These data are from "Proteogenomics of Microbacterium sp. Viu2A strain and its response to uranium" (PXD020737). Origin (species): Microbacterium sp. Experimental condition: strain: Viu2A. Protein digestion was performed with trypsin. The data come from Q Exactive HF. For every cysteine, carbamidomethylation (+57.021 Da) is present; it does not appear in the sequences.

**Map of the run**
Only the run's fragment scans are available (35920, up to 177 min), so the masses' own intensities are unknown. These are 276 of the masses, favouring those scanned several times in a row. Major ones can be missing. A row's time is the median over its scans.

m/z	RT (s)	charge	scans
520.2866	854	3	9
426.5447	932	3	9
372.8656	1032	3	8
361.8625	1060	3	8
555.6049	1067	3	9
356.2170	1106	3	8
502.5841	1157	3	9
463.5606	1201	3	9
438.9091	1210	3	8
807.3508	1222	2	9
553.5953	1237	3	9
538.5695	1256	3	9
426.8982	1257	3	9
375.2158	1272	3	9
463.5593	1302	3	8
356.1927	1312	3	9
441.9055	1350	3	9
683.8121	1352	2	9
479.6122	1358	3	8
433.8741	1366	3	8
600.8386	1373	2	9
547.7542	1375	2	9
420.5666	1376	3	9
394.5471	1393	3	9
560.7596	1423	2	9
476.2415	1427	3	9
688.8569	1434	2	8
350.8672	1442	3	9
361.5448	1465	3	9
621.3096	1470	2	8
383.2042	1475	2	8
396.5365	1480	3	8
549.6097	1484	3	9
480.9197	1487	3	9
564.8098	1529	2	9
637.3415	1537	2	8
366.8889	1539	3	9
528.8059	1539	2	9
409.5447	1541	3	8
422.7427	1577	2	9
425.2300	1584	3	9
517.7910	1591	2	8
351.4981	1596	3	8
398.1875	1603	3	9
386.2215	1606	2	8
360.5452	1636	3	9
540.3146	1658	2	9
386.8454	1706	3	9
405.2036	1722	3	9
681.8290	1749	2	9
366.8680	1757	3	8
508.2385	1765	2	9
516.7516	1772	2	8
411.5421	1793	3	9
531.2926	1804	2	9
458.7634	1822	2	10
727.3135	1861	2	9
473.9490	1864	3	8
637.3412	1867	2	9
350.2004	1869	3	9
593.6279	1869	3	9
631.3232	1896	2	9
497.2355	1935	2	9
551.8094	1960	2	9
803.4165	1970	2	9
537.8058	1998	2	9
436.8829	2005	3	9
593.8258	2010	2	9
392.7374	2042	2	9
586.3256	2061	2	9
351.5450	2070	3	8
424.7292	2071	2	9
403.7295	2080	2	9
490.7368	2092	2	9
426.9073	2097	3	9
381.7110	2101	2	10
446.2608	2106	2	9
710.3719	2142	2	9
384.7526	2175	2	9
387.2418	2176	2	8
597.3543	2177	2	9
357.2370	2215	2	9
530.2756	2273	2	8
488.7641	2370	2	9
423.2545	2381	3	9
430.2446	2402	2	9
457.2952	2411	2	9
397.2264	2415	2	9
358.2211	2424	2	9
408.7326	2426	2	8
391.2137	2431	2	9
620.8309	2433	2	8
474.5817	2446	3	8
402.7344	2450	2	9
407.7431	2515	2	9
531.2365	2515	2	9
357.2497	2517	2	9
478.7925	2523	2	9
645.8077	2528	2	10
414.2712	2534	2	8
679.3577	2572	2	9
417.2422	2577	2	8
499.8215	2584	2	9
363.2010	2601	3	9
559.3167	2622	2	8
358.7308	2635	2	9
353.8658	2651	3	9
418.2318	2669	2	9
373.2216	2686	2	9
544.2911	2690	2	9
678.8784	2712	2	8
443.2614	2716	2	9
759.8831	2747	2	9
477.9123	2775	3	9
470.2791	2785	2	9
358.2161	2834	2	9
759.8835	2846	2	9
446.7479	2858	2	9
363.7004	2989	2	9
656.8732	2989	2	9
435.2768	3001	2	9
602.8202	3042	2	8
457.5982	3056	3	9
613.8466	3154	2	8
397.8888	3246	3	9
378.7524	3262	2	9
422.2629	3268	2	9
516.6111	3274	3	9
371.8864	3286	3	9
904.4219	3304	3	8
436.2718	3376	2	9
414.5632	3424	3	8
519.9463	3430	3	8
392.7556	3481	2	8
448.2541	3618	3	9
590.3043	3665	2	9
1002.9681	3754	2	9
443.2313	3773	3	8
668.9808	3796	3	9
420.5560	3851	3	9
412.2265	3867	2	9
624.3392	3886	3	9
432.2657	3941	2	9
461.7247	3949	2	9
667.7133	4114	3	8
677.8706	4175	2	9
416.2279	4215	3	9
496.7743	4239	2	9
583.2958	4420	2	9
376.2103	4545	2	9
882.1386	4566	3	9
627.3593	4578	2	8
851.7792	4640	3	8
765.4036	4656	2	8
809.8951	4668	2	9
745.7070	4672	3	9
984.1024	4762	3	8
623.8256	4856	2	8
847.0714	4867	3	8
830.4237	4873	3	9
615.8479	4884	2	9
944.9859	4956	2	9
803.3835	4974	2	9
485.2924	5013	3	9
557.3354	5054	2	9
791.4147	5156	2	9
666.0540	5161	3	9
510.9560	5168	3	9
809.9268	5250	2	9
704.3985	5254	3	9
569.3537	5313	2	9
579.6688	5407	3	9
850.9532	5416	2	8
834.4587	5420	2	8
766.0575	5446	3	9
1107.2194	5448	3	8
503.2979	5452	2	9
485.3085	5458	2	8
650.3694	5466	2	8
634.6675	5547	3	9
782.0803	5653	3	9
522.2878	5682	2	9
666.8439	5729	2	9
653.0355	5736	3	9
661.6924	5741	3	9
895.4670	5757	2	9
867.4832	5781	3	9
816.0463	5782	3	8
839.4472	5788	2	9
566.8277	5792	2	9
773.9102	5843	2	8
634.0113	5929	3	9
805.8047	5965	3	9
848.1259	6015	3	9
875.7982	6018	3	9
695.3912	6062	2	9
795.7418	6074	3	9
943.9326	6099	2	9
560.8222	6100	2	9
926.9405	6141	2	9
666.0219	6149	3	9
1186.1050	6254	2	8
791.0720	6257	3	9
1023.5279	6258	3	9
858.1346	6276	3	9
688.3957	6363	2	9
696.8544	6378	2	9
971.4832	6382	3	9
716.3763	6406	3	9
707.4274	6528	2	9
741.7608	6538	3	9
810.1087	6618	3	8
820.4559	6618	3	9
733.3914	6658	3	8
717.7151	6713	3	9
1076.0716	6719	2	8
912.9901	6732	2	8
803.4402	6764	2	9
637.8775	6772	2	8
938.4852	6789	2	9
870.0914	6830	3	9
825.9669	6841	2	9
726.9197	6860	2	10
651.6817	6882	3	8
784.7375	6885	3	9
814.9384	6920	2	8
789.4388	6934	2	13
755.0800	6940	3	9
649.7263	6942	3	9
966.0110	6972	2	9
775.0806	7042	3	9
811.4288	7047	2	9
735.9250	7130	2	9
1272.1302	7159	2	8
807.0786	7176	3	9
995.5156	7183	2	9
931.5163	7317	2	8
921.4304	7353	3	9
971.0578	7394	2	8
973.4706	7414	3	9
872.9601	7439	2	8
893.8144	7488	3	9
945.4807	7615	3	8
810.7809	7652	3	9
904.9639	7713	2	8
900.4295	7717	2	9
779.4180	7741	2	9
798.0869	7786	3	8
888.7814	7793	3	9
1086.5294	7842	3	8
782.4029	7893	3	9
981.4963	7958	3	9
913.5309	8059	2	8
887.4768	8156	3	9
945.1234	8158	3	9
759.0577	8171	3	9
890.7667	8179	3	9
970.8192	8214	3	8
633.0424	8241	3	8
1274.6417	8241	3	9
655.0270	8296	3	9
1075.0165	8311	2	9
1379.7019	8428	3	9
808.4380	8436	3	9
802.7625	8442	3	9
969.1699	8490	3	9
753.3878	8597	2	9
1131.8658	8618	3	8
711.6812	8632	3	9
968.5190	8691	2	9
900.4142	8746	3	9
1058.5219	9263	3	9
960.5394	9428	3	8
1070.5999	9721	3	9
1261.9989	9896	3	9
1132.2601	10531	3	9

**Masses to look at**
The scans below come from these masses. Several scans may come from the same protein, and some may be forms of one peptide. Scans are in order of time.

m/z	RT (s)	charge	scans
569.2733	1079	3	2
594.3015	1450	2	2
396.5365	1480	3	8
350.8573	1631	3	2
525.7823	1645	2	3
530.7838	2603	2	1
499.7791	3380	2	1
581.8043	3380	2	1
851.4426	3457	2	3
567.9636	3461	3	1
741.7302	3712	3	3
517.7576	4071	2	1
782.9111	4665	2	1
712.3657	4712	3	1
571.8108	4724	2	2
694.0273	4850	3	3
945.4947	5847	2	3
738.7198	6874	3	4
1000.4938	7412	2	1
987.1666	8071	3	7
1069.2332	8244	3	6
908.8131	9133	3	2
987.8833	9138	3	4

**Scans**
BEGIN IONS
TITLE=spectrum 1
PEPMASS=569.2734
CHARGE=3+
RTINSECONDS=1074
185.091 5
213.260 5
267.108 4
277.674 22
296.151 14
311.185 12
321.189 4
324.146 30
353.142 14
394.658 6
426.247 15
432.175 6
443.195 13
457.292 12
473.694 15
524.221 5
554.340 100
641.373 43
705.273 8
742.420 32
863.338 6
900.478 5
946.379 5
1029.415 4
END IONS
Best match: HWHEDTGTTSPGRPK
Confidence: 99%
Source protein: Aspartyl/glutamyl-tRNA(Asn/Gln) amidotransferase subunit B (gatB, A0A4Y4B2E5, Microbacterium maritypicum)
Labelled peaks: 185.091 -> internal SP, 267.108 -> internal HE, 277.674 -> y5 2+, 296.151 -> a2, 311.185 -> internal PGR, 321.189 -> y6 2+, 324.146 -> b2, 353.142 -> b5 2+, 394.658 -> b6-H2O 2+, 432.175 -> b7 2+, 443.195 -> b3-H2O, 457.292 -> y4, 473.694 -> b8-H2O 2+, 524.221 -> b9-H2O 2+, 554.340 -> y5, 641.373 -> y6, 705.273 -> b5, 742.420 -> y7, 863.338 -> b7, 946.379 -> b8-H2O

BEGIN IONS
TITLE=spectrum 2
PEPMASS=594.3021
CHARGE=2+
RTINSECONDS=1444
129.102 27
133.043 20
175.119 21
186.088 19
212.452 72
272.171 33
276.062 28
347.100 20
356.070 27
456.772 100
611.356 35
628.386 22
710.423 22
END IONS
Best match: CDANVSLRPR
Confidence: 99%
Source protein: Aspartyl/glutamyl-tRNA(Asn/Gln) amidotransferase subunit B (gatB, A0A4Y4B2E5, Microbacterium maritypicum)
Labelled peaks: 133.043 -> a1, 175.119 -> y1, 186.088 -> internal AN, 272.171 -> y2, 276.062 -> b2, 347.100 -> b3, 456.772 -> y8 2+, 611.356 -> y5-NH3, 628.386 -> y5, 710.423 -> y6-NH3

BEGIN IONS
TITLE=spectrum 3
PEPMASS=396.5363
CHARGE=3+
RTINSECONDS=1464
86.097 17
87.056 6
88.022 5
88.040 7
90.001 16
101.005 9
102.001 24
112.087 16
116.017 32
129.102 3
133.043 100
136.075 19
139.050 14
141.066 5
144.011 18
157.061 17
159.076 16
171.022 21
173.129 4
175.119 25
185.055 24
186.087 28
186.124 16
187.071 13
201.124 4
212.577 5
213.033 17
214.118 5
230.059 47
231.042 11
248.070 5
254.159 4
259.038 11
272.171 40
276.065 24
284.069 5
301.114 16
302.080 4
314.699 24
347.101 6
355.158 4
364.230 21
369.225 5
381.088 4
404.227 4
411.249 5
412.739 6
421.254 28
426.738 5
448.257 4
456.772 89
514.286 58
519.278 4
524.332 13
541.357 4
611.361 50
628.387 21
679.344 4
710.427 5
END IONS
Same neutral mass as scan 2, at another charge and at about the same time. Recurring here: scan 2's b2, b3, y1, y2, y5 and y8 2+.
Best match: CDANVSLRPR
Confidence: 99%
Source protein: Aspartyl/glutamyl-tRNA(Asn/Gln) amidotransferase subunit B (gatB, A0A4Y4B2E5, Microbacterium maritypicum)
Labelled peaks: 86.097 -> immonium L/I, 87.056 -> immonium N, 88.040 -> immonium D, 112.087 -> immonium R-NH3, 133.043 -> a1, 159.076 -> internal DA-CO, 173.129 -> internal SL-CO, 175.119 -> y1, 186.087 -> internal AN, 186.124 -> internal NV-CO, 187.071 -> internal DA, 201.124 -> internal SL, 214.118 -> internal NV, 248.070 -> a2, 254.159 -> y2-H2O, 272.171 -> y2, 276.065 -> b2, 301.114 -> internal DAN, 314.699 -> y5 2+, 347.101 -> b3, 364.230 -> y6 2+, 411.249 -> y3-NH3, 412.739 -> y7-NH3 2+, 421.254 -> y7 2+, 448.257 -> y8-NH3 2+, 456.772 -> y8 2+, 514.286 -> y9 2+, 524.332 -> y4-NH3, 541.357 -> y4, 611.361 -> y5-NH3, 628.387 -> y5, 710.427 -> y6-NH3

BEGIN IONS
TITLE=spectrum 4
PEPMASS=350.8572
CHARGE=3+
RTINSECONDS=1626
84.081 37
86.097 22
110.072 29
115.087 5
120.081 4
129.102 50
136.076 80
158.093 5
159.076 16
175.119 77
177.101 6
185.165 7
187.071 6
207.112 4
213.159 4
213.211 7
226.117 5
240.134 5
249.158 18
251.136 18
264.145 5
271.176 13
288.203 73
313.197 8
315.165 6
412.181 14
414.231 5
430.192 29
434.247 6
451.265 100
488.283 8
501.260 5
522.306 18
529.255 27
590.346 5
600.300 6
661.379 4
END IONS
Best match: GEKDVAYLR
Confidence: 99%
Source protein: Probable malate:quinone oxidoreductase (mqo, A0A4Y4B1B1, Microbacterium maritypicum)
Labelled peaks: 84.081 -> immonium K-NH3, 86.097 -> immonium L/I, 136.076 -> immonium Y, 158.093 -> y1-NH3, 159.076 -> a2, 175.119 -> y1, 187.071 -> b2, 271.176 -> y2-NH3, 288.203 -> y2, 315.165 -> b3, 412.181 -> b4-H2O, 414.231 -> internal KDVA, 430.192 -> b4, 451.265 -> y3, 522.306 -> y4, 529.255 -> b5, 600.300 -> b6

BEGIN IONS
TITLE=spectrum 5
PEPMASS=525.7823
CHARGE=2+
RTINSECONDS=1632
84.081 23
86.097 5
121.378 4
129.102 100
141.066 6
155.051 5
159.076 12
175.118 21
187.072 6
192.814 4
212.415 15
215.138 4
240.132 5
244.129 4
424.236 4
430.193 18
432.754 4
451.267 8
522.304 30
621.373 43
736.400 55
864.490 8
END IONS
The same neutral mass as scan 4, at another charge and at about the same time. The peaks in common include that scan's b2, b4, y1, y3 and y4.
Best match: GEKDVAYLR
Confidence: 99%
Source protein: Probable malate:quinone oxidoreductase (mqo, A0A4Y4B1B1, Microbacterium maritypicum)
Labelled peaks: 84.081 -> immonium K-NH3, 86.097 -> immonium L/I, 159.076 -> a2, 175.118 -> y1, 187.072 -> b2, 244.129 -> internal KD, 424.236 -> y7-NH3 2+, 430.193 -> b4, 432.754 -> y7 2+, 451.267 -> y3, 522.304 -> y4, 621.373 -> y5, 736.400 -> y6, 864.490 -> y7

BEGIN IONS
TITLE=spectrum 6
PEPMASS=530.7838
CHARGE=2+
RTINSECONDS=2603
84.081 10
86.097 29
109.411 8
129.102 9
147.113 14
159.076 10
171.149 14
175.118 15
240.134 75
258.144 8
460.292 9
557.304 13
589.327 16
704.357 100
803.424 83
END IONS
Best match: GTVVDETALR
Confidence: 99%
Source protein: D-2-hydroxyacid dehydrogenase (F6W70_15035, A0AAD3X1Q3, Microbacterium maritypicum)
Labelled peaks: 86.097 -> immonium L/I, 159.076 -> b2, 175.118 -> y1, 240.134 -> b3-H2O, 258.144 -> b3, 460.292 -> y4, 589.327 -> y5, 704.357 -> y6, 803.424 -> y7

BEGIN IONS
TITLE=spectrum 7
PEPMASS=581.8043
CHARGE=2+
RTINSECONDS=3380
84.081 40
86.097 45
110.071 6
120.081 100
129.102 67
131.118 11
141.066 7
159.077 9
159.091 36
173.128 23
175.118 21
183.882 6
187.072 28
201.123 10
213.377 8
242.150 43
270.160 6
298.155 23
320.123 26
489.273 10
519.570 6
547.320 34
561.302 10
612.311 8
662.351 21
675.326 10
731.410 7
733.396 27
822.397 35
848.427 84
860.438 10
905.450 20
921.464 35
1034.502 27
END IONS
Best match: KWWTGEISR
Confidence: 99%
Source protein: Aspartyl/glutamyl-tRNA(Asn/Gln) amidotransferase subunit B (gatB, A0A4Y4B2E5, Microbacterium maritypicum)
Labelled peaks: 84.081 -> immonium K-NH3, 86.097 -> immonium L/I, 159.091 -> immonium W, 175.118 -> y1, 298.155 -> b2-NH3, 561.302 -> y5, 662.351 -> y6, 848.427 -> y7, 1034.502 -> y8

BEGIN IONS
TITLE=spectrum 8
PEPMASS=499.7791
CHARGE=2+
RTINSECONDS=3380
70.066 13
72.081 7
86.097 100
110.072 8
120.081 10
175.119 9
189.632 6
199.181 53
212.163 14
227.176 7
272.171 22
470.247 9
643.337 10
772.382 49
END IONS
Best match: LIEELEPR
Confidence: 99%
Source protein: D-2-hydroxyacid dehydrogenase (F6W70_15035, A0AAD3X1Q3, Microbacterium maritypicum)
Labelled peaks: 70.066 -> immonium P, 86.097 -> immonium L/I, 175.119 -> y1, 199.181 -> a2, 227.176 -> b2, 272.171 -> y2, 643.337 -> y5, 772.382 -> y6

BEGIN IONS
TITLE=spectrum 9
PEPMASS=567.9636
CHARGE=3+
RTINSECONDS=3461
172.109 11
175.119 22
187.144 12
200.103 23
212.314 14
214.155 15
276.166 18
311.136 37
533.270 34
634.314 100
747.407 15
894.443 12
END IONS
Best match: QAQILADGGTITQETR
Confidence: 90%
Source protein: Aspartyl/glutamyl-tRNA(Asn/Gln) amidotransferase subunit B (gatB, A0A4Y4B2E5, Microbacterium maritypicum)
Labelled peaks: 172.109 -> a2, 175.119 -> y1, 200.103 -> b2, 276.166 -> y2, 311.136 -> b3-NH3, 533.270 -> y4, 634.314 -> y5, 747.407 -> y6

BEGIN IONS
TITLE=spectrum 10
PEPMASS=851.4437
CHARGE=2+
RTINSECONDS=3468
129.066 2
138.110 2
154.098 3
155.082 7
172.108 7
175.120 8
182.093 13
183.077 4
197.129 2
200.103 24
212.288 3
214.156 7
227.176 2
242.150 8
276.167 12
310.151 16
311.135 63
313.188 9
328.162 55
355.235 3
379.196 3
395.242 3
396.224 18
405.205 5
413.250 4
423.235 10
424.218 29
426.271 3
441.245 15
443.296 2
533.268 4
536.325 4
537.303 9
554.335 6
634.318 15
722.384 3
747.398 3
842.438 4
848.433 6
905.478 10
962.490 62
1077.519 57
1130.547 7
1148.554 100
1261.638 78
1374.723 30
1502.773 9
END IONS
The same neutral mass as scan 9, at another charge and at about the same time. Shared peaks include that scan's b2, y1, y2, y4, y5 and y6.
Best match: QAQILADGGTITQETR
Confidence: 99%
Source protein: Aspartyl/glutamyl-tRNA(Asn/Gln) amidotransferase subunit B (gatB, A0A4Y4B2E5, Microbacterium maritypicum)
Labelled peaks: 172.108 -> a2, 175.120 -> y1, 182.093 -> b2-H2O, 183.077 -> b2-NH3, 200.103 -> b2, 214.156 -> internal QI-CO, 227.176 -> internal IL, 242.150 -> internal QI, 276.167 -> y2, 310.151 -> b3-H2O, 311.135 -> b3-NH3, 313.188 -> internal AQI, 328.162 -> b3, 355.235 -> internal QIL, 405.205 -> y3, 413.250 -> a4, 423.235 -> b4-H2O, 424.218 -> b4-NH3, 426.271 -> internal AQIL, 441.245 -> b4, 533.268 -> y4, 536.325 -> b5-H2O, 537.303 -> b5-NH3, 554.335 -> b5, 634.318 -> y5, 722.384 -> b7-H2O, 747.398 -> y6, 842.438 -> parent-H2O 2+, 905.478 -> y8, 962.490 -> y9, 1077.519 -> y10, 1130.547 -> y11-H2O, 1148.554 -> y11, 1261.638 -> y12, 1374.723 -> y13, 1502.773 -> y14

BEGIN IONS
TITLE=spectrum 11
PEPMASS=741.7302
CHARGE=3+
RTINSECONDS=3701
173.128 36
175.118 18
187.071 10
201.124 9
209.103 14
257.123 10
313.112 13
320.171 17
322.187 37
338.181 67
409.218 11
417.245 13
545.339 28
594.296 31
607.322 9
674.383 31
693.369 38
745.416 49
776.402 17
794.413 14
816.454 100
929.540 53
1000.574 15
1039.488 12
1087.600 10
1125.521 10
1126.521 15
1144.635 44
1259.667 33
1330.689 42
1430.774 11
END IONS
Best match: SIHAGQVTVADGSALAAEKLER
Confidence: 99%
Source protein: Urocanate hydratase (hutU, A0AAJ6ANV2, Microbacterium maritypicum)
Labelled peaks: 173.128 -> a2, 175.118 -> y1, 187.071 -> internal AD, 201.124 -> b2, 209.103 -> internal HA, 257.123 -> internal AGQ, 320.171 -> b3-H2O, 322.187 -> internal IHA, 338.181 -> b3, 409.218 -> b4, 417.245 -> y3, 545.339 -> y4, 594.296 -> b6, 674.383 -> y5, 693.369 -> b7, 745.416 -> y6, 776.402 -> b8-H2O, 794.413 -> b8, 816.454 -> y7, 929.540 -> y8, 1000.574 -> y9, 1087.600 -> y10, 1144.635 -> y11, 1259.667 -> y12, 1330.689 -> y13

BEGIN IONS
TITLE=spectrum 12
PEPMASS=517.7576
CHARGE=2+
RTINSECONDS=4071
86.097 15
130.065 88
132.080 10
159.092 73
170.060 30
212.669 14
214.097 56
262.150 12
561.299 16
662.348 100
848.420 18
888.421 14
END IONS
Relative to scan 7, this peptide measures about 128.09 Da lighter. The peaks in common include scan 7's y5, y6 and y7.
Best match: WWTGEISR
Confidence: 99%
Source protein: Aspartyl/glutamyl-tRNA(Asn/Gln) amidotransferase subunit B (gatB, A0A4Y4B2E5, Microbacterium maritypicum)
Labelled peaks: 86.097 -> immonium L/I, 159.092 -> immonium W, 262.150 -> y2, 561.299 -> y5, 662.348 -> y6, 848.420 -> y7

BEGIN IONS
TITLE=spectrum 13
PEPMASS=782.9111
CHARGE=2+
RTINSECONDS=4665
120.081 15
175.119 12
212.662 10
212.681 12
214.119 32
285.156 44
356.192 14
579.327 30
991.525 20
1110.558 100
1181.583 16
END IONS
Best match: VNAVAPGYVDTGVFR
Confidence: 90%
Source protein: SDR family oxidoreductase (NMQ05_00885, A0ACD4B747, Microbacterium maritypicum)
Labelled peaks: 120.081 -> immonium F, 175.119 -> y1, 214.119 -> b2, 285.156 -> b3, 356.192 -> internal NAVA, 579.327 -> y5, 1110.558 -> y10

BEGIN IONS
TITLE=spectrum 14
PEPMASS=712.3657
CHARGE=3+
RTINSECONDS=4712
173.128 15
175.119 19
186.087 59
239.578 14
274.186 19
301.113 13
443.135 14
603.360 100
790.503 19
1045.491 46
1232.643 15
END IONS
Best match: ANDPGVRPVIAPDDDPAFLR
Confidence: 90%
Source protein: PLD nuclease N-terminal domain-containing protein (PWF71_13880, A0AAJ5SM48, Microbacterium maritypicum)
Labelled peaks: 175.119 -> y1, 186.087 -> b2, 301.113 -> b3, 603.360 -> y5, 1045.491 -> y9

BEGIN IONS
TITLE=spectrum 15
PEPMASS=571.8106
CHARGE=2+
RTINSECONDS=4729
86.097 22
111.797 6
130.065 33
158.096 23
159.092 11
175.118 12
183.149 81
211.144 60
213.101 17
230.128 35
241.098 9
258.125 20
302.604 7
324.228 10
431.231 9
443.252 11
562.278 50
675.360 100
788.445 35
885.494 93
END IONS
Best match: WAPLLMQQR
Confidence: 99%
Source protein: Probable malate:quinone oxidoreductase (mqo, A0A4Y4B1B1, Microbacterium maritypicum)
Labelled peaks: 86.097 -> immonium L/I, 159.092 -> immonium W, 175.118 -> y1, 183.149 -> internal PL-CO, 211.144 -> internal PL, 230.128 -> a2, 258.125 -> b2, 324.228 -> internal PLL, 431.231 -> y3, 443.252 -> y7 2+, 562.278 -> y4, 675.360 -> y5, 788.445 -> y6, 885.494 -> y7

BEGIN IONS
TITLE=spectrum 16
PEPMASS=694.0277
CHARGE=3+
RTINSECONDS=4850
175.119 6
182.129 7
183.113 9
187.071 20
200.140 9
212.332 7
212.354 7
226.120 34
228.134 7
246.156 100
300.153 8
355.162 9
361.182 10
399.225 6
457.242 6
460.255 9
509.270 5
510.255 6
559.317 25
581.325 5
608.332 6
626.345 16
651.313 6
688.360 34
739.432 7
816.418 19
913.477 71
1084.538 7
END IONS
Best match: QVLEGVIAGEGNPQEVVDAR
Confidence: 99%
Source protein: Aspartyl/glutamyl-tRNA(Asn/Gln) amidotransferase subunit B (gatB, A0A4Y4B2E5, Microbacterium maritypicum)
Labelled peaks: 175.119 -> y1, 187.071 -> internal EG, 200.140 -> a2, 226.120 -> internal PQ, 228.134 -> b2, 246.156 -> y2, 300.153 -> internal LEG, 355.162 -> internal PQE, 361.182 -> y3, 399.225 -> internal VLEG, 457.242 -> y8 2+, 460.255 -> y4, 509.270 -> b5-H2O, 510.255 -> b5-NH3, 559.317 -> y5, 608.332 -> b6-H2O, 626.345 -> b6, 688.360 -> y6, 739.432 -> b7, 816.418 -> y7, 913.477 -> y8, 1084.538 -> y10

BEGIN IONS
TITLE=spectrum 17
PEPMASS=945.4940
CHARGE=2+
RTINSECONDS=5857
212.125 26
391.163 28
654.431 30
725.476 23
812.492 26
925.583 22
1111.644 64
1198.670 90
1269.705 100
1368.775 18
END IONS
Best match: FNEMVASGELSAPIVIGR
Confidence: 99%
Source protein: Urocanate hydratase (hutU, A0AAJ6ANV2, Microbacterium maritypicum)
Labelled peaks: 391.163 -> b3, 654.431 -> y6, 725.476 -> y7, 812.492 -> y8, 925.583 -> y9, 1111.644 -> y11, 1198.670 -> y12, 1269.705 -> y13, 1368.775 -> y14

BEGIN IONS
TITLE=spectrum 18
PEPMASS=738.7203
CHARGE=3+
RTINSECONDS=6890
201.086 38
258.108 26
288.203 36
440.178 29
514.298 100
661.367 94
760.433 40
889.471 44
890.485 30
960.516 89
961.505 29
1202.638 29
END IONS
Best match: EAGEALSVGVVGNAAEVFPELR
Confidence: 90%
Source protein: Urocanate hydratase (hutU, A0AAJ6ANV2, Microbacterium maritypicum)
Labelled peaks: 201.086 -> b2, 258.108 -> b3, 288.203 -> y2, 440.178 -> b5-H2O, 514.298 -> y4, 661.367 -> y5, 760.433 -> y6, 889.471 -> y7, 960.516 -> y8

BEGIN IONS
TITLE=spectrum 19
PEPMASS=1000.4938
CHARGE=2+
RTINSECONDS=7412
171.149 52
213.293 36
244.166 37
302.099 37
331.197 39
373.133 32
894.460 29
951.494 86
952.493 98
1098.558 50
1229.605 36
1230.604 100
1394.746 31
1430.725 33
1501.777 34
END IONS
Best match: VVDGEASLMFGPFATFSPK
Confidence: 90%
Source protein: Probable malate:quinone oxidoreductase (mqo, A0A4Y4B1B1, Microbacterium maritypicum)
Labelled peaks: 171.149 -> a2, 244.166 -> y2, 302.099 -> internal DGE, 331.197 -> y3, 373.133 -> internal DGEA, 894.460 -> y8, 951.494 -> y9, 952.493 -> y9 iso1, 1098.558 -> y10, 1229.605 -> y11

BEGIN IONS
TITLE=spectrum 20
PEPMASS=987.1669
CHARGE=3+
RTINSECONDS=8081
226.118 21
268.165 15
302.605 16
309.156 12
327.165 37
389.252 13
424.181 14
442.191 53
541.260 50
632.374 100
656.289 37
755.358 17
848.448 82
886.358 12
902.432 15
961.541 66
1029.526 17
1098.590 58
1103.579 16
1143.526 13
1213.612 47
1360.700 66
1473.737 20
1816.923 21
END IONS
Best match: VPAGTDVDFGALTNQLFDHLTDSGVTLR
Confidence: 90%
Source protein: Probable malate:quinone oxidoreductase (mqo, A0A4Y4B1B1, Microbacterium maritypicum)
Labelled peaks: 226.118 -> internal PAG, 268.165 -> b3, 327.165 -> internal PAGT, 389.252 -> y3, 442.191 -> internal PAGTD, 541.260 -> b6, 632.374 -> y6, 755.358 -> b8, 848.448 -> y8, 902.432 -> b9, 961.541 -> y9, 1029.526 -> y19 2+, 1098.590 -> y10, 1213.612 -> y11, 1360.700 -> y12, 1816.923 -> y16

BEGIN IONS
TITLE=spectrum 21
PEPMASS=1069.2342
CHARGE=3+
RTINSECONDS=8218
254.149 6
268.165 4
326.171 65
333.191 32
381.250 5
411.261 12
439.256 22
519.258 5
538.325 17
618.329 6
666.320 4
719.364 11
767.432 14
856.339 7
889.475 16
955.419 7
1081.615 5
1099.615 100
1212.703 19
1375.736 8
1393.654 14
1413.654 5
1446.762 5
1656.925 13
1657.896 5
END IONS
Best match: GVPIDIVTDQTSAHDPLAYLPLGITVADWK
Confidence: 90%
Source protein: Urocanate hydratase (hutU, A0AAJ6ANV2, Microbacterium maritypicum)
Labelled peaks: 254.149 -> b3, 268.165 -> internal PLG, 326.171 -> internal PID, 333.191 -> y2, 381.250 -> internal LPLG, 439.256 -> internal PIDI, 519.258 -> y4, 538.325 -> internal PIDIV, 618.329 -> y5, 719.364 -> y6, 889.475 -> y8, 1081.615 -> y10-H2O, 1099.615 -> y10, 1212.703 -> y11, 1375.736 -> y12, 1656.925 -> y15

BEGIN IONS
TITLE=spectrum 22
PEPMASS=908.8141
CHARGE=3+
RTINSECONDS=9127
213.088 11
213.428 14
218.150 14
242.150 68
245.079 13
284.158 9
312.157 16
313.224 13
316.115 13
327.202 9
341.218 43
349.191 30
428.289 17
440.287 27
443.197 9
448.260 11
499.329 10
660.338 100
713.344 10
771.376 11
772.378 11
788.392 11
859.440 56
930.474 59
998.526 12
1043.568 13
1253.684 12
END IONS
Best match: GLAVVSDDGALIAAIDEALAAQPDVMAK
Confidence: 90%
Source protein: Aspartyl/glutamyl-tRNA(Asn/Gln) amidotransferase subunit B (gatB, A0A4Y4B2E5, Microbacterium maritypicum)
Labelled peaks: 213.088 -> internal PD, 218.150 -> y2, 242.150 -> b3, 245.079 -> internal DE, 312.157 -> internal PDV, 313.224 -> a4, 316.115 -> internal DEA, 327.202 -> internal ALAA, 341.218 -> b4, 349.191 -> y3, 440.287 -> b5, 443.197 -> internal PDVM, 448.260 -> y4, 660.338 -> y6, 771.376 -> y7-NH3, 772.378 -> y7-NH3 iso1, 788.392 -> y7, 859.440 -> y8, 930.474 -> y9, 998.526 -> b11, 1253.684 -> b14

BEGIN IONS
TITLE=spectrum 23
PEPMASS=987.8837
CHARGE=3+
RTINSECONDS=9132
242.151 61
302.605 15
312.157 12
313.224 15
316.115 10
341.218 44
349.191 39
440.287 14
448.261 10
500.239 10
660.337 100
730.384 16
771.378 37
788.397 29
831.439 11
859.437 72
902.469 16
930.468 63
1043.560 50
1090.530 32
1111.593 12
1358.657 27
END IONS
Best match: GLAVVSDDGALIAAIDDALAAQPDVLAKIR
Confidence: 60%
Source protein: a variant or close relative of Aspartyl/glutamyl-tRNA(Asn/Gln) amidotransferase subunit B (gatB, A0A4Y4B2E5, Microbacterium maritypicum), if the peptide is right
Labelled peaks: 242.151 -> b3, 313.224 -> a4, 341.218 -> b4, 440.287 -> b5, 1111.593 -> b12

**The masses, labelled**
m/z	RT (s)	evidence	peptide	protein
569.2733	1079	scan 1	HWHEDTGTTSPGRPK	gatB
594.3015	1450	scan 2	CDANVSLRPR	gatB
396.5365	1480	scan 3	CDANVSLRPR	gatB
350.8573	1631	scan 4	GEKDVAYLR	mqo
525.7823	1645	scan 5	GEKDVAYLR	mqo
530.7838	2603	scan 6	GTVVDETALR	D-2-hydroxyacid dehydrogenase (A0AAD3X1Q3)
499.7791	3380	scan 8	LIEELEPR	D-2-hydroxyacid dehydrogenase (A0AAD3X1Q3)
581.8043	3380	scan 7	KWWTGEISR	gatB
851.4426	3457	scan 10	QAQILADGGTITQETR	gatB
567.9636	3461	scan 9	QAQILADGGTITQETR	gatB
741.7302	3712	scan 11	SIHAGQVTVADGSALAAEKLER	hutU
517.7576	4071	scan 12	WWTGEISR	gatB
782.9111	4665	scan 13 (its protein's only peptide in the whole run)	VNAVAPGYVDTGVFR	SDR family oxidoreductase (A0ACD4B747) (rests on one peptide)
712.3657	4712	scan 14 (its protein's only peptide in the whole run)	ANDPGVRPVIAPDDDPAFLR	PLD nuclease N-terminal domain-containing protein (A0AAJ5SM48) (rests on one peptide)
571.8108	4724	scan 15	WAPLLMQQR	mqo
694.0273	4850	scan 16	QVLEGVIAGEGNPQEVVDAR	gatB
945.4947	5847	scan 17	FNEMVASGELSAPIVIGR	hutU
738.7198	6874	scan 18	EAGEALSVGVVGNAAEVFPELR	hutU
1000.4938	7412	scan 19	VVDGEASLMFGPFATFSPK	mqo
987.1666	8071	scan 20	VPAGTDVDFGALTNQLFDHLTDSGVTLR	mqo
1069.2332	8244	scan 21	GVPIDIVTDQTSAHDPLAYLPLGITVADWK	hutU
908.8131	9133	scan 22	GLAVVSDDGALIAAIDEALAAQPDVMAK	gatB
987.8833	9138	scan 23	GLAVVSDDGALIAAIDDALAAQPDVLAKIR (uncertain)	a variant or close relative of gatB, if the peptide is right

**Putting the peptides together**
- Scans 1, 2, 3, 7, 9, 10, 12, 16 and 22: 7 peptides of Aspartyl/glutamyl-tRNA(Asn/Gln) amidotransferase subunit B (gatB, A0A4Y4B2E5, Microbacterium maritypicum). These scans cover residues 223-232, 263-293, 373-381 and 418-465 of its 504 residues. Scan 23 may belong here too.
- Scans 4, 5, 15, 19 and 20: 4 peptides of Probable malate:quinone oxidoreductase (mqo, A0A4Y4B1B1, Microbacterium maritypicum). These scans cover residues 119-127, 154-162, 173-200 and 304-322 of its 490 residues.
- Scans 6 and 8: 2 peptides of D-2-hydroxyacid dehydrogenase (F6W70_15035, A0AAD3X1Q3, Microbacterium maritypicum). These scans cover residues 23-30 and 266-275 of its 352 residues.
- Scans 11, 17, 18 and 21: 4 peptides of Urocanate hydratase (hutU, A0AAJ6ANV2, Microbacterium maritypicum). These scans cover residues 231-252, 255-284, 424-441 and 498-519 of its 554 residues.